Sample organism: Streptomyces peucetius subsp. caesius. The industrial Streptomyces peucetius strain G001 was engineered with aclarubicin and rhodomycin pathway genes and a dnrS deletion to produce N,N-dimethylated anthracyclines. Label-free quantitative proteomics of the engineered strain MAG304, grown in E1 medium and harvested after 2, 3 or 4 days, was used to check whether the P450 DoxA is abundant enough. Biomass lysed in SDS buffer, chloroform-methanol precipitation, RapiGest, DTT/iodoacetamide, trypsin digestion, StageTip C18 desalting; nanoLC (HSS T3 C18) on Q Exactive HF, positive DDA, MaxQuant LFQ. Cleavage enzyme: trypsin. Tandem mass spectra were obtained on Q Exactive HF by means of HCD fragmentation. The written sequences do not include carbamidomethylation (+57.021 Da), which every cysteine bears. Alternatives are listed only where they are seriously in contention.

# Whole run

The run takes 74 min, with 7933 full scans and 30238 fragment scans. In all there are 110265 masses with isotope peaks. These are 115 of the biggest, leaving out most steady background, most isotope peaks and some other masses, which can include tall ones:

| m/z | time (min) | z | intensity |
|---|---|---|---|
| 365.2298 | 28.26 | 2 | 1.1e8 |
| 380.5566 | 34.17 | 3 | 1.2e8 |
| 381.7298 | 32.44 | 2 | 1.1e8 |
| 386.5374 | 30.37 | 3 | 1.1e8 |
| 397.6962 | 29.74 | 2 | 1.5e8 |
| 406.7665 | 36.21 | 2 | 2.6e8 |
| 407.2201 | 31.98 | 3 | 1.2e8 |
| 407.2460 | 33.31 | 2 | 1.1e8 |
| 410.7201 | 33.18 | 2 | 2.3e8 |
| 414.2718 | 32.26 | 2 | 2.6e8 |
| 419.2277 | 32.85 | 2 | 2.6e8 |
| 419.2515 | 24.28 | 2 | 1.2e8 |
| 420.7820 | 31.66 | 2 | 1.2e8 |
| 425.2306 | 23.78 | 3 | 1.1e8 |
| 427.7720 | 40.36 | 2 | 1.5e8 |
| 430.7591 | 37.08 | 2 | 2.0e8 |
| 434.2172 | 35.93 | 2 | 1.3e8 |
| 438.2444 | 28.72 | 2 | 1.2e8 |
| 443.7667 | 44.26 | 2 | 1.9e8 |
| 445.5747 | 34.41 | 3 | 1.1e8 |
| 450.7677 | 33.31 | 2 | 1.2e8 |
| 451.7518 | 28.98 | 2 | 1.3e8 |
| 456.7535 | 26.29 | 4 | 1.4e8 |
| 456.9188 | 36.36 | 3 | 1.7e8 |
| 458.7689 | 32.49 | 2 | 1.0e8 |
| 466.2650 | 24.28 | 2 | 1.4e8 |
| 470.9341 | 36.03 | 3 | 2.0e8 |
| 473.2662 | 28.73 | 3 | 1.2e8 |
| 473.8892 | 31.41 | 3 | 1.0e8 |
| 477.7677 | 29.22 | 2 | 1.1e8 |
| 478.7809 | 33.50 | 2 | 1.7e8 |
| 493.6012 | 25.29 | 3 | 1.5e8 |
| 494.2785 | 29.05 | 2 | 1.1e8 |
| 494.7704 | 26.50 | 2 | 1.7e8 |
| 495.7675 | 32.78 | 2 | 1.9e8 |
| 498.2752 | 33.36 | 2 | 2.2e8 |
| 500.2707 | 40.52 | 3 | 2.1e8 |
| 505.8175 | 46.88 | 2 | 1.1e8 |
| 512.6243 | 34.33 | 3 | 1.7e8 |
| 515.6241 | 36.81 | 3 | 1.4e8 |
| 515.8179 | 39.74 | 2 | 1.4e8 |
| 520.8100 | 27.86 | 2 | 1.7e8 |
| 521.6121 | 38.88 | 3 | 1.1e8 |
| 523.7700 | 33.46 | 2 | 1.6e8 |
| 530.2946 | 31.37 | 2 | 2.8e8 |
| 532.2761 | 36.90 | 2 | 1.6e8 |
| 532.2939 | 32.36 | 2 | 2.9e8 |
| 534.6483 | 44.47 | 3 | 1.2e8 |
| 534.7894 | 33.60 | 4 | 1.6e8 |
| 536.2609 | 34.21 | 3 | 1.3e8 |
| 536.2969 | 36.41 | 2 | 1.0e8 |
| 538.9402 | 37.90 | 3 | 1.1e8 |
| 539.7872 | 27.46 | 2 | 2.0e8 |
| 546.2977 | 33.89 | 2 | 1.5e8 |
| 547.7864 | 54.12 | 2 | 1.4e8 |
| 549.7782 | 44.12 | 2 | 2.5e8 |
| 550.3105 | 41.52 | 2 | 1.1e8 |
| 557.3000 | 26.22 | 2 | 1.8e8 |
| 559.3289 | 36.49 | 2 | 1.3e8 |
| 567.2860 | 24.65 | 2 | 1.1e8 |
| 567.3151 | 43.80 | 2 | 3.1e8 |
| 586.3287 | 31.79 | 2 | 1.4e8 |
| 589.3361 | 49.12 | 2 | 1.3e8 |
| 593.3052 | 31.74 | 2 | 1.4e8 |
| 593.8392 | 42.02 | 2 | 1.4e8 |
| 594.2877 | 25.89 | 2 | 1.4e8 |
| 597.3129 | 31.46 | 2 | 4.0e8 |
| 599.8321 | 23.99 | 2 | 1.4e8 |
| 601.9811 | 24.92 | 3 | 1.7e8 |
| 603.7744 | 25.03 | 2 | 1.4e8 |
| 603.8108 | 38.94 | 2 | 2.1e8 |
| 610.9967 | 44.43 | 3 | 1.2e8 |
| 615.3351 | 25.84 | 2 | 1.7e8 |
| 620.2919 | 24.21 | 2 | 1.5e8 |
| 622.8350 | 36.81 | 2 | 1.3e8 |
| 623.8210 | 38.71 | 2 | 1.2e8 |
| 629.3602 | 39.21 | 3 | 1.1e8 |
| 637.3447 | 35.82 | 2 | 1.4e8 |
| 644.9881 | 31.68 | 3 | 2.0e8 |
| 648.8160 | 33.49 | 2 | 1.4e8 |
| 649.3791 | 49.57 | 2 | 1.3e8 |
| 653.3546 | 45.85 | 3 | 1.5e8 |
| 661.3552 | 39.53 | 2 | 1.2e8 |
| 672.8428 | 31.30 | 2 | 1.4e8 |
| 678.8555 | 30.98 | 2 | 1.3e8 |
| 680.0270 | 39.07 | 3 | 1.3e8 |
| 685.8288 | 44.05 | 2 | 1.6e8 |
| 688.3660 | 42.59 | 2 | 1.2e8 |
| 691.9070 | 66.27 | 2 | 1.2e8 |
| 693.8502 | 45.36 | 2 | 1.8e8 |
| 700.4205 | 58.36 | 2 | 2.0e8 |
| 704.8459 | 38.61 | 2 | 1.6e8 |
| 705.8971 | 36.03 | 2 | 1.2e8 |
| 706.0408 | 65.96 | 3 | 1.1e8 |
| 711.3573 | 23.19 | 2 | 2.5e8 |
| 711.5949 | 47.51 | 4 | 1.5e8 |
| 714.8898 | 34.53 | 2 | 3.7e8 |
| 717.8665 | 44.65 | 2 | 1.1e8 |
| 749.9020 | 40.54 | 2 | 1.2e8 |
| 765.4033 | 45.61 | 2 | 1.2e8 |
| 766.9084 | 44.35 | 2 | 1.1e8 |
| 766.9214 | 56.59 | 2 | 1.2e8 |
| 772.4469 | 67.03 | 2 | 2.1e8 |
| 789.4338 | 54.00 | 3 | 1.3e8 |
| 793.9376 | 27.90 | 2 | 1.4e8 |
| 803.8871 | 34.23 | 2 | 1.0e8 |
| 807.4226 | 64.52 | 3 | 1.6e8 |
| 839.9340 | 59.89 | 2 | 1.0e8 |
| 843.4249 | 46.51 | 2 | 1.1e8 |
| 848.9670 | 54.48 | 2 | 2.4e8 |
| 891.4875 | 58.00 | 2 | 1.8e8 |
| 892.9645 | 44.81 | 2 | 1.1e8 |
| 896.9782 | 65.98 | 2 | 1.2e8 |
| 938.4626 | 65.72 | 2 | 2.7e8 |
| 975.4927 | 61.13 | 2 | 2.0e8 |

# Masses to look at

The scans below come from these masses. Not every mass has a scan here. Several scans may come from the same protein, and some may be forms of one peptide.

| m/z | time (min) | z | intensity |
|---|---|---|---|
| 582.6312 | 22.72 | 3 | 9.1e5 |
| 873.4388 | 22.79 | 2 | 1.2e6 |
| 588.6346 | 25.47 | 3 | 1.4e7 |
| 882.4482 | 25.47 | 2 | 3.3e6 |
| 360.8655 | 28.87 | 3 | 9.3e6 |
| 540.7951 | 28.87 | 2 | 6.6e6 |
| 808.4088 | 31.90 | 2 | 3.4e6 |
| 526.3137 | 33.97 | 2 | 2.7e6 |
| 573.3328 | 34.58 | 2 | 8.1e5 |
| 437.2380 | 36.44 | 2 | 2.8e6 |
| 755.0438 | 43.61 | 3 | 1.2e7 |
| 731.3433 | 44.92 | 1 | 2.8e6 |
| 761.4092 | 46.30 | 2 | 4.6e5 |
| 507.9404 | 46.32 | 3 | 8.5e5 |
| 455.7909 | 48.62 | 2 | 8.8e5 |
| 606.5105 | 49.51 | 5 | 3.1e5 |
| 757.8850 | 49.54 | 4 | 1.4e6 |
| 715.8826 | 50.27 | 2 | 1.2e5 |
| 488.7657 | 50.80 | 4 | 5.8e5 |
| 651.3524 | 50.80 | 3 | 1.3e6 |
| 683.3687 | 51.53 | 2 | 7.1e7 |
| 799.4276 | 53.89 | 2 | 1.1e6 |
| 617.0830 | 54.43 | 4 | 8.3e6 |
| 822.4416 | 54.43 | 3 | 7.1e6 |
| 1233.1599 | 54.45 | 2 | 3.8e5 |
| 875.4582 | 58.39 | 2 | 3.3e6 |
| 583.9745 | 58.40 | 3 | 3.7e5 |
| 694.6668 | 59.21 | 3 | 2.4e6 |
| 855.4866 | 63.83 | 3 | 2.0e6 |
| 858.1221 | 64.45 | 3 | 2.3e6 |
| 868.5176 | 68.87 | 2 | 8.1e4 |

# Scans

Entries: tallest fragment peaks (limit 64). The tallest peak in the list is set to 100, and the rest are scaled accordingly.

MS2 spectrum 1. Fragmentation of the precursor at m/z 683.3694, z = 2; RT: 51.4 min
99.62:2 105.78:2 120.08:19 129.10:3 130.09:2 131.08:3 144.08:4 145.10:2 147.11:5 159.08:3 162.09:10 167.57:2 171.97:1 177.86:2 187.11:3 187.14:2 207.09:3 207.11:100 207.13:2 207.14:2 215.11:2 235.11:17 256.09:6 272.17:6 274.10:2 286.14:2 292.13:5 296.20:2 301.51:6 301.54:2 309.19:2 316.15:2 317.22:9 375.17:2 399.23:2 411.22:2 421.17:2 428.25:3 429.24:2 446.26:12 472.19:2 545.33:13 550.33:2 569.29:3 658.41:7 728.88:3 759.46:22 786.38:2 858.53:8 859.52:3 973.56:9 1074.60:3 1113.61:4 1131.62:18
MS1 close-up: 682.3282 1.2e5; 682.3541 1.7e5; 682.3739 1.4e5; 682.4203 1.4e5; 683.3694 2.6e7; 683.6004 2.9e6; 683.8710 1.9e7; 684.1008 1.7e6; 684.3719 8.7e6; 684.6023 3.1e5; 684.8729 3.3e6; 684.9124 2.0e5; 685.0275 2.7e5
Best match: unknown

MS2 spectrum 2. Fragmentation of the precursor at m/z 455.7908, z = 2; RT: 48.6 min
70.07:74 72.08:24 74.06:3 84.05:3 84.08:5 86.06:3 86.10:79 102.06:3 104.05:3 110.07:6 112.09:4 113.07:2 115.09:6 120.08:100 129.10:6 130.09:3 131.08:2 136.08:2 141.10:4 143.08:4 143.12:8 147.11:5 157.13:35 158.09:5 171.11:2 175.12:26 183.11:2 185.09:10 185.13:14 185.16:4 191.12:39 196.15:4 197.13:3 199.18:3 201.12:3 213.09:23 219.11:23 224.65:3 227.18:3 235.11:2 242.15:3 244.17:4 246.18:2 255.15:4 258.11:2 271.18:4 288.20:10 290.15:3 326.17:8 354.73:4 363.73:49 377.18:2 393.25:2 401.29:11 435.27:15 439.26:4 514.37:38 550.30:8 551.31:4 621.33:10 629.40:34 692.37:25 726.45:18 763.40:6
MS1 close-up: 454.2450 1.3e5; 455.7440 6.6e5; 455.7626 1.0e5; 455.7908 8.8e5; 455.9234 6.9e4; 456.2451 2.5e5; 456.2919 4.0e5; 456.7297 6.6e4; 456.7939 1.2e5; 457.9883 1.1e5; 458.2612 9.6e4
Best match: LAPDLLLR
Confidence: 99%
What each peak is: y1 = 175.12, y2 = 288.20, y3 = 401.29, y4 = 514.37, y5 = 629.40, y6 = 726.45, y6 2+ = 363.73, b2 = 185.13, y1-NH3 = 158.09, y2-NH3 = 271.18, y6-H2O 2+ = 354.73, a2 = 157.13, internal-PD-CO = 185.09, internal-LL-CO = 199.18, internal-PD = 213.09, internal-LL = 227.18, internal-PDL = 326.17, immonium P = 70.07, immonium L/I = 86.10, immonium R-NH3 = 112.09

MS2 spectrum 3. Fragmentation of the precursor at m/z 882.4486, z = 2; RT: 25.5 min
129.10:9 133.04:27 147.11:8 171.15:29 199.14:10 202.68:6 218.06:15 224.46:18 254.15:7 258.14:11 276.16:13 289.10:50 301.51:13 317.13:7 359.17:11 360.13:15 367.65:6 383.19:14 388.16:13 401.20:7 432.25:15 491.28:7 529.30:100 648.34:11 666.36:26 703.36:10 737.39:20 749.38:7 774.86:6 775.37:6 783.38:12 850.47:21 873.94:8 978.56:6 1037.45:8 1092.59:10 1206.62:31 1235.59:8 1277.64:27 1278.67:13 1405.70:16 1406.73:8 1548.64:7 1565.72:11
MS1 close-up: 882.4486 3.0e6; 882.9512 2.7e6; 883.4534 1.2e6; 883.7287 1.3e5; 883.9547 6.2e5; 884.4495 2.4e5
Best match: VVCGAANNQLAHPGVEK
Confidence: 99%
What each peak is: y1 = 147.11, y2 = 276.16, y4 = 432.25, y5 = 529.30, y6 = 666.36, y7 = 737.39, y8 = 850.47, y10 = 1092.59, y11 = 1206.62, y12 = 1277.64, y14 = 1405.70, y14 2+ = 703.36, y15 2+ = 783.38, b2 = 199.14, b3 = 359.17, b12 = 1235.59, y1-H2O = 129.10, y2-H2O = 258.14, y6-H2O = 648.34, y15-NH3 2+ = 774.86, a2 = 171.15, precursor-NH3 2+ = 873.94, internal-CG = 218.06, internal-PGV = 254.15, internal-CGA = 289.10, internal-VCG = 317.13, internal-CGAA = 360.13, internal-PGVE = 383.19, internal-VCGA = 388.16, immonium C(cam) = 133.04

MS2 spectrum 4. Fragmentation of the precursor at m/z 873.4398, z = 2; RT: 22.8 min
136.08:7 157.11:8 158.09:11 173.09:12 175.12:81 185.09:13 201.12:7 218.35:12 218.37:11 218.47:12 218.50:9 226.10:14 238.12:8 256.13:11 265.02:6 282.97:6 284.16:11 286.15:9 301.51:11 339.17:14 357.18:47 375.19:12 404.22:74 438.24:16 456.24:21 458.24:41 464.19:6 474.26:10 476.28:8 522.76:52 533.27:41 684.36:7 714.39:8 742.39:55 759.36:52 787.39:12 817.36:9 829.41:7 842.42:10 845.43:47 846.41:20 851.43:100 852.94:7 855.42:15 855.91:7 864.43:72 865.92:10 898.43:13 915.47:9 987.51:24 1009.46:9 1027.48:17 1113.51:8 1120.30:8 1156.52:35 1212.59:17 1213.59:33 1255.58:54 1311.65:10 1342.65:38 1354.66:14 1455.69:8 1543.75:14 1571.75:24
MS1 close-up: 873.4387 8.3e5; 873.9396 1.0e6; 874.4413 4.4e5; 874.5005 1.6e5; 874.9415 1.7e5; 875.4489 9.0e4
Best match: ATTTVVEERPEEGTAR
Confidence: 99%
What each peak is: y1 = 175.12, y4 = 404.22, y5 = 533.27, y7 = 759.36, y8 = 915.47, y8 2+ = 458.24, y9 2+ = 522.76, y14 2+ = 787.39, b2 = 173.09, b4 = 375.19, b5 = 474.26, b9 = 987.51, b11 = 1213.59, b12 = 1342.65, b15 = 1571.75, y1-H2O = 157.11, y1-NH3 = 158.09, y8-NH3 = 898.43, y9-NH3 = 1027.48, y10-NH3 = 1156.52, y11-NH3 = 1255.58, y12-NH3 = 1354.66, y13-NH3 = 1455.69, y15-NH3 2+ = 829.41, b3-H2O = 256.13, b4-H2O = 357.18, b5-H2O = 456.24, b7-H2O = 684.36, precursor-H2O 2+ = 864.43, internal-TV = 201.12

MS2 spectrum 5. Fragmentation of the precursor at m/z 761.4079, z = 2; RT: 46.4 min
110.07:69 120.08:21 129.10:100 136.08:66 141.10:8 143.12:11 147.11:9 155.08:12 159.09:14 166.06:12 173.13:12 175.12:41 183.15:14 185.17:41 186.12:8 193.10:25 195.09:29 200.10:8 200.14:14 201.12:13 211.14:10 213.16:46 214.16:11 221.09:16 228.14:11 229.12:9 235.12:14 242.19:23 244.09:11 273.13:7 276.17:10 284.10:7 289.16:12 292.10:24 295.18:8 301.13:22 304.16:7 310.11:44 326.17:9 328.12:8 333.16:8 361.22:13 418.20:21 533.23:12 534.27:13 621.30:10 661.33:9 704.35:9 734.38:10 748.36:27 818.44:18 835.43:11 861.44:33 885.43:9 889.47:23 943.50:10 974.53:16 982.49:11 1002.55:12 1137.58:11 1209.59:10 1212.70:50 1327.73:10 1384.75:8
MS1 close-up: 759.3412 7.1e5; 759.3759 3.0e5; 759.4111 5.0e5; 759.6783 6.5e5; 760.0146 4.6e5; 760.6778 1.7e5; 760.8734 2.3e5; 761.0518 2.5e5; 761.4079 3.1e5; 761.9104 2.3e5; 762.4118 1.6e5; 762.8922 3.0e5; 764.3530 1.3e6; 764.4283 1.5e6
Best match: HGDPLLAASALDSVR
Confidence: 99%
What each peak is: y1 = 175.12, y3 = 361.22, y8 = 818.44, y9 = 889.47, y10 = 1002.55, y12 = 1212.70, y13 = 1327.73, y14 = 1384.75, b2 = 195.09, b3 = 310.11, b3-H2O = 292.10, internal-DPL = 326.17, immonium H = 110.07

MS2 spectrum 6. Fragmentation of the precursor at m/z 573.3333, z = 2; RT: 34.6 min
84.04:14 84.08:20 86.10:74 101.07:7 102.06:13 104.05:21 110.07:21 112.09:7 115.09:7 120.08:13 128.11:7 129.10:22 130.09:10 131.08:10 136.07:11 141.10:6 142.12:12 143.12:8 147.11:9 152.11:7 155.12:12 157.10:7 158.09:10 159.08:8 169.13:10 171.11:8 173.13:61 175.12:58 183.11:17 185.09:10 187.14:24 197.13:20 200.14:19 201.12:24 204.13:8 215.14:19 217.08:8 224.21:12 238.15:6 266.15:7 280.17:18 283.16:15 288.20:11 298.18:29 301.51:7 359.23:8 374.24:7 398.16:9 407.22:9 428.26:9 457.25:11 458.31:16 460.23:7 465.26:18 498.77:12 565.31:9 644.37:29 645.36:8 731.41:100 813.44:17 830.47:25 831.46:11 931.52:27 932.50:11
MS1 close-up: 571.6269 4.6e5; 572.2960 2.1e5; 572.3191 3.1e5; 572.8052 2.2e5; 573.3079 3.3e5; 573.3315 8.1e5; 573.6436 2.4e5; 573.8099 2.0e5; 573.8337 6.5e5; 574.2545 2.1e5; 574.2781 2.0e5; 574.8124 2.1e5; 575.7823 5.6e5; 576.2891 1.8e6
Best match: LTTVSGEVAIR
Confidence: 99%
What each peak is: y1 = 175.12, y2 = 288.20, y3 = 359.23, y4 = 458.31, y6 = 644.37, y7 = 731.41, y8 = 830.47, y9 = 931.52, b2 = 215.14, y1-NH3 = 158.09, y8-NH3 = 813.44, y8-NH3 2+ = 407.22, b2-H2O = 197.13, b3-H2O = 298.18, a2 = 187.14, internal-VA-CO = 143.12, internal-VA = 171.11, internal-TV-CO = 173.13, internal-TV-H2O = 183.11, internal-TV = 201.12, immonium E-H2O = 84.04, immonium L/I = 86.10, immonium E = 102.06, immonium R-NH3 = 112.09

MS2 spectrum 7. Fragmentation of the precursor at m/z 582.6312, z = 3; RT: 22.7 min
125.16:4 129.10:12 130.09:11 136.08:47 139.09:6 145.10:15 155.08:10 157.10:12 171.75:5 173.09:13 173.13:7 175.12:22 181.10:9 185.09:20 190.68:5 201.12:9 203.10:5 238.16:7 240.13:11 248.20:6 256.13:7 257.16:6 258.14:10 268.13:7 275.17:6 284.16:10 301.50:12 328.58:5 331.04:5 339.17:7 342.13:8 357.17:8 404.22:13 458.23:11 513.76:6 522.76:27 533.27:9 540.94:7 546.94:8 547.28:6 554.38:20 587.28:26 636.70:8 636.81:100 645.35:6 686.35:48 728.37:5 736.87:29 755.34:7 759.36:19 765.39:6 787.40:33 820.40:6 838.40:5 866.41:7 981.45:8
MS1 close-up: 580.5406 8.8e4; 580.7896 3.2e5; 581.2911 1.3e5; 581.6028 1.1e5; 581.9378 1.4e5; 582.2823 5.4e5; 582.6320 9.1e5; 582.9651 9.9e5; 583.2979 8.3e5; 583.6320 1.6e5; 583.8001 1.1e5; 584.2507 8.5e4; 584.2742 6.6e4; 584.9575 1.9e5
The same neutral mass as scan 4, in a different charge state and at about the same time. Shared peaks include scan 4's b2, y1, y4, y5, y7, y8 2+, y9 2+ and y14 2+.
Best match: ATTTVVEERPEEGTAR
Confidence: 99%
What each peak is: y1 = 175.12, y4 = 404.22, y5 = 533.27, y7 = 759.36, y8 2+ = 458.23, y9 2+ = 522.76, y10 2+ = 587.28, y11 2+ = 636.81, y12 2+ = 686.35, y13 2+ = 736.87, y14 2+ = 787.40, b2 = 173.09, y9-H2O 2+ = 513.76, b2-H2O = 155.08, b3-H2O = 256.13, b4-H2O = 357.17, a2 = 145.10, internal-TV-CO = 173.13, internal-TT-H2O = 185.09, internal-TV = 201.12, internal-TT = 203.10

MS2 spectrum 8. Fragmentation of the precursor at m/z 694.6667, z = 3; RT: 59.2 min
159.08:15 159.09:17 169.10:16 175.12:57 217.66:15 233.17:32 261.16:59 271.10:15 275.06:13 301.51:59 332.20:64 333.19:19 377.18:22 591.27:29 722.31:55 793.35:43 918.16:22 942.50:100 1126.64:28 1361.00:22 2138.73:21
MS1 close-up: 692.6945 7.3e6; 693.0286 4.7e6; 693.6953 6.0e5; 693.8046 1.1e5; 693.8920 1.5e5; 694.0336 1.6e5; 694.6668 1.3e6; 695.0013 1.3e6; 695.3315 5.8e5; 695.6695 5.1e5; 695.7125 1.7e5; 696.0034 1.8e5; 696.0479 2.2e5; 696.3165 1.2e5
Best match: no confident match

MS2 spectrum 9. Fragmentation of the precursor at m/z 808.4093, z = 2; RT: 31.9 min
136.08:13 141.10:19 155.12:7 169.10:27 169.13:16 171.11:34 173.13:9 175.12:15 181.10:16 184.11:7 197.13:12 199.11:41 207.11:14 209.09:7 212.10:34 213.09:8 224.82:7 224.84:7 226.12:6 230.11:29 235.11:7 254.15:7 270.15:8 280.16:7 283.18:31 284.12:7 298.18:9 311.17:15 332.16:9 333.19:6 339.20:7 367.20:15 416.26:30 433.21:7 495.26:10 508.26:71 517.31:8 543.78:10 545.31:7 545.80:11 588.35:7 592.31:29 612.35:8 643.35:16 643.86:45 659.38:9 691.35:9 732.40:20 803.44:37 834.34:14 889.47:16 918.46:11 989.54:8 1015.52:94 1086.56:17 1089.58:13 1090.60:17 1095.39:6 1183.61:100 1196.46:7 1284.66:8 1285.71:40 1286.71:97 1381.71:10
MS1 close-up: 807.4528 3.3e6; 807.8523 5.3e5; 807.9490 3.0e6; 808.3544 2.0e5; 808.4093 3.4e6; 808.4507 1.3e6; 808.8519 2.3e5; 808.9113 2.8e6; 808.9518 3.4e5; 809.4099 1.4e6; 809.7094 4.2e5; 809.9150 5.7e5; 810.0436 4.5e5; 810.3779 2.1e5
Best match: YAPTPAPDAGSAGATLR
Confidence: 99%
What each peak is: y1 = 175.12, y5 = 517.31, y6 = 588.35, y8 = 732.40, y9 = 803.44, y10 = 918.46, y11 = 1015.52, y11 2+ = 508.26, y12 = 1086.56, y12 2+ = 543.78, y13 = 1183.61, y13 2+ = 592.31, y14 = 1284.66, y15 = 1381.71, y15 2+ = 691.35, b2 = 235.11, b3 = 332.16, b4 = 433.21, a2 = 207.11, internal-APT = 270.15, internal-APD = 284.12, internal-APTP = 367.20, immonium Y = 136.08
Probable co-eluting peptide: AGTVPVTVTEKDGALR (2+, m/z 807.45): b3 = 230.11, y4 = 416.26, y6 = 659.38, y10 = 1089.58, y12 = 1285.71

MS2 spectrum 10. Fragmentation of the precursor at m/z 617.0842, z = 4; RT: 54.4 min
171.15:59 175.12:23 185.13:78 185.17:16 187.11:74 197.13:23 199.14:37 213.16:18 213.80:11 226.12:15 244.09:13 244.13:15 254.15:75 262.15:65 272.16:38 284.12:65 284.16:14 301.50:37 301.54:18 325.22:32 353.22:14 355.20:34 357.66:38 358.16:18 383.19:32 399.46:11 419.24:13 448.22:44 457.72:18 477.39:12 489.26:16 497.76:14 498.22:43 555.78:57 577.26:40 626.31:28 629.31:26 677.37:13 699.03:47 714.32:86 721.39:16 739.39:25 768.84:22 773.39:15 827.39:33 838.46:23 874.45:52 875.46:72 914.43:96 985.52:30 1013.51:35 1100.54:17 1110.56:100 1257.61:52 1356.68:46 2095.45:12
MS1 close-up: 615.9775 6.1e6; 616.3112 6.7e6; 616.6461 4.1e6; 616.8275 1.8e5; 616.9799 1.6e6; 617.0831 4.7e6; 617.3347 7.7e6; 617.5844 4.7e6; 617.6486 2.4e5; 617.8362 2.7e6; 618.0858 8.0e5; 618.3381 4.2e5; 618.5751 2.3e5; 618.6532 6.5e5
Best match: LASVPADVDKIVFPVSIHEGESR
Confidence: 99%
What each peak is: y1 = 175.12, y2 = 262.15, y4 = 448.22, y5 = 577.26, y6 = 714.32, y6 2+ = 357.66, y7 = 827.39, y8 = 914.43, y8 2+ = 457.72, y9 = 1013.51, y10 = 1110.56, y10 2+ = 555.78, y11 = 1257.61, y11 2+ = 629.31, y12 = 1356.68, y19 3+ = 699.03, b2 = 185.13, b3 = 272.16, b3-H2O = 254.15, b4-H2O = 353.22, internal-IV-CO = 185.17, internal-SV = 187.11, internal-VP = 197.13, internal-IV = 213.16, internal-DK = 244.13, internal-PAD = 284.12, internal-ASVP = 355.20, internal-VPAD = 383.19, internal-PADVD = 498.22, internal-PADVDK = 626.31

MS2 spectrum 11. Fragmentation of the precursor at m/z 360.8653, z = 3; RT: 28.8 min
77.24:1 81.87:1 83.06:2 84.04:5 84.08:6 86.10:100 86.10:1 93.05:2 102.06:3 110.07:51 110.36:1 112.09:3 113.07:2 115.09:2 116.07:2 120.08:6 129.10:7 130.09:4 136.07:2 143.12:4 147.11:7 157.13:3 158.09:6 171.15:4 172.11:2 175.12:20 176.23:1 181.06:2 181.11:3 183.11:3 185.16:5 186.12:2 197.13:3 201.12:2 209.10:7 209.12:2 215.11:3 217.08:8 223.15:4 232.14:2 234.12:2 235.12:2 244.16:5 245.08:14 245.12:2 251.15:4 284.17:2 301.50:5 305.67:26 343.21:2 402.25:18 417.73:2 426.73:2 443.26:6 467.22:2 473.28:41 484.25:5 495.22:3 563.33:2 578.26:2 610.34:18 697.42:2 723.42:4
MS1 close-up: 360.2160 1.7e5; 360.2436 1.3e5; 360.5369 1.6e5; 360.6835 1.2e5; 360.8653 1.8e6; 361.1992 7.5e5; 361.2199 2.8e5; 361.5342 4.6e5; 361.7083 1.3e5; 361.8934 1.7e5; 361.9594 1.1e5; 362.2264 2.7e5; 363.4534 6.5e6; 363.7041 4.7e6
Best match: IDELHAGLGR
Confidence: 99%
What each peak is: y1 = 175.12, y2 = 232.14, y4 = 402.25, y5 = 473.28, y6 = 610.34, y6 2+ = 305.67, y7 = 723.42, y8 2+ = 426.73, y9 2+ = 484.25, y1-NH3 = 158.09, y2-NH3 = 215.11, y8-H2O 2+ = 417.73, a2 = 201.12, internal-HA-CO = 181.11, internal-HA = 209.10, internal-DE-CO = 217.08, internal-LH-CO = 223.15, internal-DE = 245.08, internal-LH = 251.15, internal-DELH = 495.22, immonium E-H2O = 84.04, immonium L/I = 86.10, immonium E = 102.06, immonium H = 110.07, immonium R-NH3 = 112.09

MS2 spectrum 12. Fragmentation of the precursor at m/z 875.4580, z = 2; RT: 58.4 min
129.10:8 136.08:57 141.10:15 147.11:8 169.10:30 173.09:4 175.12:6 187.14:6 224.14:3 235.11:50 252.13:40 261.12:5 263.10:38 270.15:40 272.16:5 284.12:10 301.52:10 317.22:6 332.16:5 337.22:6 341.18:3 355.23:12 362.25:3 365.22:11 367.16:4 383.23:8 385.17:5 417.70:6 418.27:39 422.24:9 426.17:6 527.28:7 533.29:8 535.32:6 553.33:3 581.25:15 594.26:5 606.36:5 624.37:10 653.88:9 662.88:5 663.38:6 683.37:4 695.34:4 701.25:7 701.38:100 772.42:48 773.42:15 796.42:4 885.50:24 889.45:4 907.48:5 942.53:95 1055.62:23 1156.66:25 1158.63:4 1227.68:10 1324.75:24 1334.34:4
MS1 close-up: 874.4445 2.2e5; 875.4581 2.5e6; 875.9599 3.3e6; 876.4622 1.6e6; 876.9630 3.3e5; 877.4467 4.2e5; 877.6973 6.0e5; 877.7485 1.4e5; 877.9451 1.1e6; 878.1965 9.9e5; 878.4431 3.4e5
Best match: DFYPATLGLAPADTGLK
Confidence: 99%
What each peak is: y1 = 147.11, y3 = 317.22, y4 = 418.27, y5 = 533.29, y7 = 701.38, y8 = 772.42, y9 = 885.50, y10 = 942.53, y11 = 1055.62, y12 = 1156.66, y14 = 1324.75, y14 2+ = 662.88, b2 = 263.10, b3 = 426.17, b5 = 594.26, y1-H2O = 129.10, y7-H2O = 683.37, y14-H2O 2+ = 653.88, a2 = 235.11, internal-PA-CO = 141.10, internal-PA = 169.10, internal-AT = 173.09, internal-PAT-H2O = 252.13, internal-YP = 261.12, internal-PAT = 270.15, internal-TLG = 272.16, internal-PAD = 284.12, internal-LGLA = 355.23, internal-PATL = 383.23, internal-PATLGL = 553.33, immonium Y = 136.08, y14 2+ iso1 = 663.38

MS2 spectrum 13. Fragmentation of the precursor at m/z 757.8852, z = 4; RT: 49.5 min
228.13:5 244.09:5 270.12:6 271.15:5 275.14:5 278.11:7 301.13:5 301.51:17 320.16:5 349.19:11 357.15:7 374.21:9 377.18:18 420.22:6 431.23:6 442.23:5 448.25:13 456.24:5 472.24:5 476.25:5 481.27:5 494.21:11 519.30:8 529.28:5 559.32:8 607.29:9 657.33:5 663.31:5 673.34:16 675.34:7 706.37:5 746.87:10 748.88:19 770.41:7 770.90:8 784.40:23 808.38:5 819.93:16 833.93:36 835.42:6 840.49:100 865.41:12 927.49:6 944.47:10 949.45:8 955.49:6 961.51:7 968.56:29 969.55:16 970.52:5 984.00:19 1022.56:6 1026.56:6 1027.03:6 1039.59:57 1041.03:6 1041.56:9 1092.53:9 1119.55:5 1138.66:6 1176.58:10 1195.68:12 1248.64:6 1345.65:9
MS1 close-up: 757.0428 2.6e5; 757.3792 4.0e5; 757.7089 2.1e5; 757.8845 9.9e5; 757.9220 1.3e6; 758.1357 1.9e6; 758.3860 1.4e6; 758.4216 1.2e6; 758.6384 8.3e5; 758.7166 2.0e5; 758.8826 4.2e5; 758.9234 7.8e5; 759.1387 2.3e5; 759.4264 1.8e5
Best match: RNSVTGTVEARPNNAVWGGLNEVLHSHN
Confidence: 99%
What each peak is: y2 = 270.12, y3 = 357.15, y4 = 494.21, y5 = 607.29, y6 = 706.37, y7 = 835.42, y8 = 949.45, y10 = 1119.55, y11 = 1176.58, b2 = 271.15, b9 = 944.47, b14 2+ = 748.88, b15 2+ = 784.40, b16 2+ = 833.93, b18 2+ = 955.49, b19 2+ = 984.00, y12-NH3 = 1345.65, internal-GGL = 228.13, internal-WGG = 301.13

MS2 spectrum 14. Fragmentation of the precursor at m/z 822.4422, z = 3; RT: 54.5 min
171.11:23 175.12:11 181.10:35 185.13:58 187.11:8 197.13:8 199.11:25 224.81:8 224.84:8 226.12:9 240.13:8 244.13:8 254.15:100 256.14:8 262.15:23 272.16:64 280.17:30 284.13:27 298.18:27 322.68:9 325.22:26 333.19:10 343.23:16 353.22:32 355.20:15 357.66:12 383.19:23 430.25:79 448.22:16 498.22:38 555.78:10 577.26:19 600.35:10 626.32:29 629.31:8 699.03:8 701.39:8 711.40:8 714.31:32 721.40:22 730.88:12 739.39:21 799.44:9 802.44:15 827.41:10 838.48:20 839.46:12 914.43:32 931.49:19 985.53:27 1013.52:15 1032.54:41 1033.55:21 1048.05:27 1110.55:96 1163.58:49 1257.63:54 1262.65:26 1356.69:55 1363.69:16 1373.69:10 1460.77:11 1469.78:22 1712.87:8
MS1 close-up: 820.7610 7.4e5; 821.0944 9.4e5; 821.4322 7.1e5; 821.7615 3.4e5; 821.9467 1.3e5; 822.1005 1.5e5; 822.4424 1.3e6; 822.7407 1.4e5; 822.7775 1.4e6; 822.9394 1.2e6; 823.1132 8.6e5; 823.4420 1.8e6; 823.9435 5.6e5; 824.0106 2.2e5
Same neutral mass as scan 10, at another charge and at about the same time. Recurring here: scan 10's y6 2+, y7, y8, y10, y10 2+, y11, y11 2+ and y12.
Best match: LASVPADVDKIVFPVSIHEGESR
Confidence: 99%
What each peak is: y1 = 175.12, y2 = 262.15, y4 = 448.22, y5 = 577.26, y6 = 714.31, y6 2+ = 357.66, y7 = 827.41, y8 = 914.43, y10 = 1110.55, y10 2+ = 555.78, y11 = 1257.63, y11 2+ = 629.31, y12 = 1356.69, y13 = 1469.78, y14 2+ = 799.44, y19 2+ = 1048.05, b2 = 185.13, b3 = 272.16, b3-H2O = 254.15, b4-H2O = 353.22, internal-SV = 187.11, internal-VP = 197.13, internal-DK = 244.13, internal-ASVP = 355.20, internal-VPAD = 383.19, internal-PADVD = 498.22, internal-PADVDK = 626.32

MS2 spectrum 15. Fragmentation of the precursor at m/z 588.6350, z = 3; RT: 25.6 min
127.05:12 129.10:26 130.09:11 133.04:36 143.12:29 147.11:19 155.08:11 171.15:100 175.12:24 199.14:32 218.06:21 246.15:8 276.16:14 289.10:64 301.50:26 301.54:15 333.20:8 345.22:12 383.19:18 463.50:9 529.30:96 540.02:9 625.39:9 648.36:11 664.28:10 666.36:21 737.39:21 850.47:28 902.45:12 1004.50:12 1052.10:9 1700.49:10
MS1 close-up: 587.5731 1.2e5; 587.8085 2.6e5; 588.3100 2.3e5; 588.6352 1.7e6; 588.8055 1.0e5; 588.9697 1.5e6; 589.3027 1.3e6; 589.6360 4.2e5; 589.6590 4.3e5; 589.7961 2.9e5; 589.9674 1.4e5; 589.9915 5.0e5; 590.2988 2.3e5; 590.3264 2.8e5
Same neutral mass as scan 3, in a different charge state and at about the same time. The peaks in common include scan 3's b2, y1, y2, y5, y6, y7 and y8.
Best match: VVCGAANNQLAHPGVEK
Confidence: 90%
What each peak is: y1 = 147.11, y2 = 276.16, y5 = 529.30, y6 = 666.36, y7 = 737.39, y8 = 850.47, b2 = 199.14, y1-H2O = 129.10, y1-NH3 = 130.09, a2 = 171.15, internal-PG = 155.08, internal-CG = 218.06, internal-CGA = 289.10, internal-PGVE = 383.19, immonium C(cam) = 133.04

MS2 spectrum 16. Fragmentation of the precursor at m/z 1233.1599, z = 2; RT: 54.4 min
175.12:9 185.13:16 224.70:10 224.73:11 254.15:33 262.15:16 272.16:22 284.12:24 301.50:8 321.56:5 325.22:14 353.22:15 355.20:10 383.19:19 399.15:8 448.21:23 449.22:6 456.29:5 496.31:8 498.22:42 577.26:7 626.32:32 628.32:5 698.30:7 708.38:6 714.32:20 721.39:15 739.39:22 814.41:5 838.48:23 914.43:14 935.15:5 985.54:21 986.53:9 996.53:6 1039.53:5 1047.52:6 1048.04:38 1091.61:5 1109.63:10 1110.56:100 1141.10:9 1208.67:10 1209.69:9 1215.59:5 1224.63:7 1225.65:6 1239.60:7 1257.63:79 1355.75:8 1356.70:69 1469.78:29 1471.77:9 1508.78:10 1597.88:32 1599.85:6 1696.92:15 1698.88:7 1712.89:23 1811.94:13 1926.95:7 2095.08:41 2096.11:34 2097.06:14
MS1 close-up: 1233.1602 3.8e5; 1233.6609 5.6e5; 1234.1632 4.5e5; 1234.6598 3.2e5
Same neutral mass as scan 14, in a different charge state and at about the same time. The peaks in common include scan 14's y5, y6, y8, y10, y11, y12, y13 and y19 2+.
Best match: LASVPADVDKIVFPVSIHEGESR
Confidence: 99%
What each peak is: y1 = 175.12, y2 = 262.15, y4 = 448.21, y5 = 577.26, y6 = 714.32, y8 = 914.43, y10 = 1110.56, y11 = 1257.63, y12 = 1356.70, y13 = 1469.78, y14 = 1597.88, y15 = 1712.89, y16 = 1811.94, y19 = 2095.08, y19 2+ = 1048.04, y21 2+ = 1141.10, b2 = 185.13, b3 = 272.16, b10 = 996.53, b11 = 1109.63, b12 = 1208.67, b13 = 1355.75, y11-H2O = 1239.60, y19-NH3 2+ = 1039.53, b3-H2O = 254.15, b4-H2O = 353.22, b11-H2O = 1091.61, precursor-NH3 2+ = 1224.63, internal-PAD = 284.12, internal-ASVP = 355.20, internal-VPAD = 383.19, internal-PADVD = 498.22, internal-PADVDK = 626.32

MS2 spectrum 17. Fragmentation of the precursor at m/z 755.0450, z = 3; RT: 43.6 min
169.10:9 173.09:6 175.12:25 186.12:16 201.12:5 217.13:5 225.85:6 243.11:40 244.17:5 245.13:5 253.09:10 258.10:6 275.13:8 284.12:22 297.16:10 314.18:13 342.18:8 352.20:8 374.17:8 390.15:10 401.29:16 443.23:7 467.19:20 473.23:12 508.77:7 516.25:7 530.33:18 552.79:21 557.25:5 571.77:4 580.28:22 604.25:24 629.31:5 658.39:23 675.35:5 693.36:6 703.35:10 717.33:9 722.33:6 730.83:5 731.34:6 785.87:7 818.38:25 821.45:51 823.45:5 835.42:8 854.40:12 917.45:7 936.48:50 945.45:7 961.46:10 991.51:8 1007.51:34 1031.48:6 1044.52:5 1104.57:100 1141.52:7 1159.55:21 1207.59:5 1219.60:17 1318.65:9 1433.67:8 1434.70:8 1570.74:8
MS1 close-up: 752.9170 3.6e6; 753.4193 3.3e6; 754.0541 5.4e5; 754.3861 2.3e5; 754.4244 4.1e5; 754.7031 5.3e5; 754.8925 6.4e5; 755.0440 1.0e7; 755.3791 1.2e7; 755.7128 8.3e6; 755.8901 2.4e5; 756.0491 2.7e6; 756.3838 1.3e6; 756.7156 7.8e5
Best match: unknown

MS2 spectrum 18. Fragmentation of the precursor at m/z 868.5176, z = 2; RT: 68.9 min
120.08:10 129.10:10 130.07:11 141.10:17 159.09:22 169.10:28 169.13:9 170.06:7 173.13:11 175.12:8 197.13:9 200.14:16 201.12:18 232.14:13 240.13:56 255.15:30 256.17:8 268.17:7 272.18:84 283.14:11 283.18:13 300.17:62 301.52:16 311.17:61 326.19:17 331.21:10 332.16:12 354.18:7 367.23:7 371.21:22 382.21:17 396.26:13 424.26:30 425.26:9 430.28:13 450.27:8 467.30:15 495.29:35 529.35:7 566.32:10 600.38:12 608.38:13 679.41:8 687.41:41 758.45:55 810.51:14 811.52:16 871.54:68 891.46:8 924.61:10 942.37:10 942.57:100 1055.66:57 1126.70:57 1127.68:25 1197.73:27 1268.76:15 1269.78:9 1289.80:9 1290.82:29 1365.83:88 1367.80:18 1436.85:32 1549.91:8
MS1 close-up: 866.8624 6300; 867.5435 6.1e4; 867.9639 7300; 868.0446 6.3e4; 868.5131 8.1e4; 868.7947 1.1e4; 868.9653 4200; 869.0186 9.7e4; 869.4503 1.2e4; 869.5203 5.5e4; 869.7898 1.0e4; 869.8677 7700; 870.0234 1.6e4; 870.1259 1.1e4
Best match: WLAPAAALALASAVVVGR
Confidence: 99%
What each peak is: y1 = 175.12, y2 = 232.14, y3 = 331.21, y4 = 430.28, y5 = 529.35, y6 = 600.38, y7 = 687.41, y8 = 758.45, y9 = 871.54, y10 = 942.57, y11 = 1055.66, y12 = 1126.70, y13 = 1197.73, y14 = 1268.76, y15 = 1365.83, y16 = 1436.85, b2 = 300.17, b3 = 371.21, a2 = 272.18, internal-AP-CO = 141.10, internal-AP = 169.10, internal-APA = 240.13, internal-AAL = 256.17, internal-APAA = 311.17, internal-PAAAL = 424.26, internal-PAAALA = 495.29, immonium W = 159.09

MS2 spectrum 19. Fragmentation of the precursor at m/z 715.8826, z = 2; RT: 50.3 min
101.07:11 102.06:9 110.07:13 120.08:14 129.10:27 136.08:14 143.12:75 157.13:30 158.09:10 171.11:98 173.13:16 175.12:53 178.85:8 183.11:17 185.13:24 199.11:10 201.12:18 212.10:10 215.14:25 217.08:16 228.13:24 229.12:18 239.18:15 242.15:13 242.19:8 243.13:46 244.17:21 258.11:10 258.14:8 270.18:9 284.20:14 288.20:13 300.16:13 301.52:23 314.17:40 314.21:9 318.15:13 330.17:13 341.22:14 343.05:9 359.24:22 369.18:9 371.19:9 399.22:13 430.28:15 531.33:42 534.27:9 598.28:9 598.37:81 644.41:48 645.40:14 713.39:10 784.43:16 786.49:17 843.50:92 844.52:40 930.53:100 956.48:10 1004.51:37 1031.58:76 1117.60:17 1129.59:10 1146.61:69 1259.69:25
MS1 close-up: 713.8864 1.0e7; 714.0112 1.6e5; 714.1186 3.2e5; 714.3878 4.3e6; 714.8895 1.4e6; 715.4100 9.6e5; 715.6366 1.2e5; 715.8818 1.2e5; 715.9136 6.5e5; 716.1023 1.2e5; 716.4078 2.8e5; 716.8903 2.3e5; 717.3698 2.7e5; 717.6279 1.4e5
Best match: LEALGYADPAAALR
Confidence: 90%
What each peak is: y1 = 175.12, y2 = 288.20, y3 = 359.24, y4 = 430.28, y6 = 598.37, y7 = 713.39, y8 = 784.43, y10 = 1004.51, y11 = 1117.60, b2 = 243.13, b3 = 314.17, y1-NH3 = 158.09, a2 = 215.14, internal-ALG = 242.15, internal-EALG = 371.19, immonium E = 102.06, immonium Y = 136.08

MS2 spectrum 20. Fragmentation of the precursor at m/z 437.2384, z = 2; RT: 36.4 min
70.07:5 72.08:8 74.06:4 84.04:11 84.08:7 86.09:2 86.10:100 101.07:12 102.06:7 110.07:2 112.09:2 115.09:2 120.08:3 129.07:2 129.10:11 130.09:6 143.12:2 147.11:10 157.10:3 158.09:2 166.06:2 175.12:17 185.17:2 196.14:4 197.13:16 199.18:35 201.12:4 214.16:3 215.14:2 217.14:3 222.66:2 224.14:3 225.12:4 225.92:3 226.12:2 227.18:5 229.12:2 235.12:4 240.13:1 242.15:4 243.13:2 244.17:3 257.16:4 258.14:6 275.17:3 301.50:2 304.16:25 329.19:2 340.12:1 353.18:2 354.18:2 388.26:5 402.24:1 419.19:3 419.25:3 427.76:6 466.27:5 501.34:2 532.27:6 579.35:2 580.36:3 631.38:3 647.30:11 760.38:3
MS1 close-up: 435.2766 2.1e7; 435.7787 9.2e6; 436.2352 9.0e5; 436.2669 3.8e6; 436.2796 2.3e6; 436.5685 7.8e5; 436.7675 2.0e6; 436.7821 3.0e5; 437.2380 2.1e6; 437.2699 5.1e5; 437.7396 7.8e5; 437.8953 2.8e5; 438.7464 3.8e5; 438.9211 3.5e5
Best match: LLDLDER
Confidence: 99%
What each peak is: y1 = 175.12, y2 = 304.16, y3 = 419.19, y4 = 532.27, y5 = 647.30, y6 = 760.38, b2 = 227.18, y1-NH3 = 158.09, a2 = 199.18, internal-LD-CO = 201.12, internal-LD = 229.12, immonium E-H2O = 84.04, immonium L/I = 86.10, immonium E = 102.06, immonium R-NH3 = 112.09

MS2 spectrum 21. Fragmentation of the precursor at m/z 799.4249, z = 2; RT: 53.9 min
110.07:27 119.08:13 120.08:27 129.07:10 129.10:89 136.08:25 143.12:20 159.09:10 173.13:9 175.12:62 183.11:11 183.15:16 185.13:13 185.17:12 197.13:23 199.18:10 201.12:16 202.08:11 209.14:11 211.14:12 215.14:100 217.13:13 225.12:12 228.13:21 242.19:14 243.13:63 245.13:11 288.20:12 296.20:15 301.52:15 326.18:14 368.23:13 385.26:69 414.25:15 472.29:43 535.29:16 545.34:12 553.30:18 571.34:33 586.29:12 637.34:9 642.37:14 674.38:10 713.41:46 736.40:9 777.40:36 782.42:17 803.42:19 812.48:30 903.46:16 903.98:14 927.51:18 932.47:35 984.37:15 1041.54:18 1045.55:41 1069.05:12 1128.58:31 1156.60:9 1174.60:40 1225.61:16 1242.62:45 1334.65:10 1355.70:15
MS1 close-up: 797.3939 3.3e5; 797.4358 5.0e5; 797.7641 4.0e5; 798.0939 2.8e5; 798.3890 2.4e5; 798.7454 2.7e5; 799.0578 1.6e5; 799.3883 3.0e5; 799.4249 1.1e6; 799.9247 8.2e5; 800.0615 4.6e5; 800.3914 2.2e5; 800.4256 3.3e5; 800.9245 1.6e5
Best match: EIINSNDVAAWPLR
Confidence: 99%
What each peak is: y1 = 175.12, y2 = 288.20, y3 = 385.26, y4 = 571.34, y5 = 642.37, y6 = 713.41, y7 = 812.48, y8 = 927.51, y9 = 1041.54, y10 = 1128.58, y11 = 1242.62, y12 = 1355.70, b2 = 243.13, y3-NH3 = 368.23, y11-NH3 = 1225.61, b2-H2O = 225.12, a2 = 215.14, internal-PL-CO = 183.15, internal-NS = 202.08, internal-PL = 211.14, internal-IN = 228.13, immonium W = 159.09

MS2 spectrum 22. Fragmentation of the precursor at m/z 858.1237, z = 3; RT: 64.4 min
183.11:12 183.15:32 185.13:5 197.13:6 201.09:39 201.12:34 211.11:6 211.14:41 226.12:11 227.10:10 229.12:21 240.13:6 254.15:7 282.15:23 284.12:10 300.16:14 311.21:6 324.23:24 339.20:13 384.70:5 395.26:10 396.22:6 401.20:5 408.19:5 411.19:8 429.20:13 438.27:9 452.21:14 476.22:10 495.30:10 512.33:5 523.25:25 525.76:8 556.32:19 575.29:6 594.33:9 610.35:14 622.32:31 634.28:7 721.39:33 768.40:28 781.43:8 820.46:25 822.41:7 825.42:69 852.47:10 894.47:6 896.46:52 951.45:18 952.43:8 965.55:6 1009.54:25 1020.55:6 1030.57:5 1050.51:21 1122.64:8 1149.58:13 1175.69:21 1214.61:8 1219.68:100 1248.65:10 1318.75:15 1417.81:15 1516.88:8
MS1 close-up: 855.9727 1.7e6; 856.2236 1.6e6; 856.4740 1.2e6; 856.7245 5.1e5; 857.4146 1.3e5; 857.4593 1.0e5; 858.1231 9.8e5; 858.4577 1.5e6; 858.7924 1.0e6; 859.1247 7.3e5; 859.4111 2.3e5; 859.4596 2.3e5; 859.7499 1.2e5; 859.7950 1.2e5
Best match: no peptide assigned

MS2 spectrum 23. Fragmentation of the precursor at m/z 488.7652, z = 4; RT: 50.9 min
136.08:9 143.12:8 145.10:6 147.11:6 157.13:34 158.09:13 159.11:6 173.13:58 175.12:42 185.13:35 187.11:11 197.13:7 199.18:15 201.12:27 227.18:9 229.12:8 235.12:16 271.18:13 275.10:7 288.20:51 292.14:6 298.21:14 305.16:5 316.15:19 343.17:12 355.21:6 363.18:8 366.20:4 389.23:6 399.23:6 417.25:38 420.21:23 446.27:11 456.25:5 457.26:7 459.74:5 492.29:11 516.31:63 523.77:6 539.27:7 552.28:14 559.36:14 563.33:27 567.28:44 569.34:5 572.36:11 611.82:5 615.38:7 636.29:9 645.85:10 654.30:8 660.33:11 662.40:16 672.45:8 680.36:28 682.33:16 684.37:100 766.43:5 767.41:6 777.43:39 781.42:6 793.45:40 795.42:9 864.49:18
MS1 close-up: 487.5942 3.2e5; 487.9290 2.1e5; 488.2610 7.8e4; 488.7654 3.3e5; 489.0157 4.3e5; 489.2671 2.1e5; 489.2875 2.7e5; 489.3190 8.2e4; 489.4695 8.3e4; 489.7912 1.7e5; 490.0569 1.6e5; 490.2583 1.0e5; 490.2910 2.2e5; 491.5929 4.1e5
Best match: RADLLDPHGAGFSVVELR
Confidence: 99%
What each peak is: y1 = 175.12, y2 = 288.20, y3 = 417.25, y4 = 516.31, y5 = 615.38, b3 = 343.17, b4 = 456.25, b5 = 569.34, b6 = 684.37, b7 = 781.42, b8 2+ = 459.74, b10 2+ = 523.77, b11 2+ = 552.28, y1-NH3 = 158.09, y2-NH3 = 271.18, y3-H2O = 399.23, b13-H2O 2+ = 660.33

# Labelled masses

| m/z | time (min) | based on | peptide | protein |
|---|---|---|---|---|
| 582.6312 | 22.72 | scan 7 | ATTTVVEERPEEGTAR | - |
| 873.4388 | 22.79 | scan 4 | ATTTVVEERPEEGTAR | - |
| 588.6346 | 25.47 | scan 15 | VVCGAANNQLAHPGVEK | - |
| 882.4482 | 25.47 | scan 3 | VVCGAANNQLAHPGVEK | - |
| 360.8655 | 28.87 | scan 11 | IDELHAGLGR | - |
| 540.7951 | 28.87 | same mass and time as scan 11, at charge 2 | IDELHAGLGR | - |
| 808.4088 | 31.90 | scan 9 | YAPTPAPDAGSAGATLR | SRPBCC domain-containing protein (A0ABY6I8X5) |
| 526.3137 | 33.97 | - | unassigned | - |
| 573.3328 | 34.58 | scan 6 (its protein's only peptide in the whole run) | LTTVSGEVAIR | DUF4097 domain-containing protein (A0ABY6IC93) (rests on one peptide) |
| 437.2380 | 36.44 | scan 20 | LLDLDER | - |
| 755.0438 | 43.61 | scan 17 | unassigned | - |
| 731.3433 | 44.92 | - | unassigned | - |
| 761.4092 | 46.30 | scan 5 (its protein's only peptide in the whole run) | HGDPLLAASALDSVR | thiD (rests on one peptide) |
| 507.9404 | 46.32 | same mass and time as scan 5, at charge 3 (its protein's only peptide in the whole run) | HGDPLLAASALDSVR | thiD (rests on one peptide) |
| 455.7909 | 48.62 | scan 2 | LAPDLLLR | glnE |
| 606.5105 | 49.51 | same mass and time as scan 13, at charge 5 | RNSVTGTVEARPNNAVWGGLNEVLHSHN | - |
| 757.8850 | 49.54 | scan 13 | RNSVTGTVEARPNNAVWGGLNEVLHSHN | - |
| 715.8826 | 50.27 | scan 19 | LEALGYADPAAALR | glnE |
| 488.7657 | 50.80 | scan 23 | RADLLDPHGAGFSVVELR | dnrV |
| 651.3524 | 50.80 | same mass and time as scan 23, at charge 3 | RADLLDPHGAGFSVVELR | dnrV |
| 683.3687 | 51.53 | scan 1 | unassigned | - |
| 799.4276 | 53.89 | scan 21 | EIINSNDVAAWPLR | - |
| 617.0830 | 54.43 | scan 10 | LASVPADVDKIVFPVSIHEGESR | - |
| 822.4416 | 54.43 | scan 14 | LASVPADVDKIVFPVSIHEGESR | - |
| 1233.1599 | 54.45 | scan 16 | LASVPADVDKIVFPVSIHEGESR | - |
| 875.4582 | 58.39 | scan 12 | DFYPATLGLAPADTGLK | dnrV |
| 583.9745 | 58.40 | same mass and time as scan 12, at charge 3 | DFYPATLGLAPADTGLK | dnrV |
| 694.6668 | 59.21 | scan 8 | unassigned | - |
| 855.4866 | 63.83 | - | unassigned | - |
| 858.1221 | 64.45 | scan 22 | unassigned | - |
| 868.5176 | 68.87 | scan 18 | WLAPAAALALASAVVVGR | SRPBCC domain-containing protein (A0ABY6I8X5) |

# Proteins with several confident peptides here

- Scans 2 and 19: 2 peptides of Bifunctional glutamine synthetase adenylyltransferase/adenylyl-removing enzyme (glnE, A0ABY6I7E2). These scans cover residues 503-516 and 592-599 of its 995 residues.
- Scans 9 and 18: 2 peptides of SRPBCC domain-containing protein (OGH68_19605, A0ABY6I8X5). These scans cover residues 328-362 of its 368 residues.
- Scans 12 and 23: 2 peptides of Anthracycline biosynthesis protein DnrV (dnrV, Q9ZAU2). These scans cover residues 166-182 and 247-264 of its 275 residues.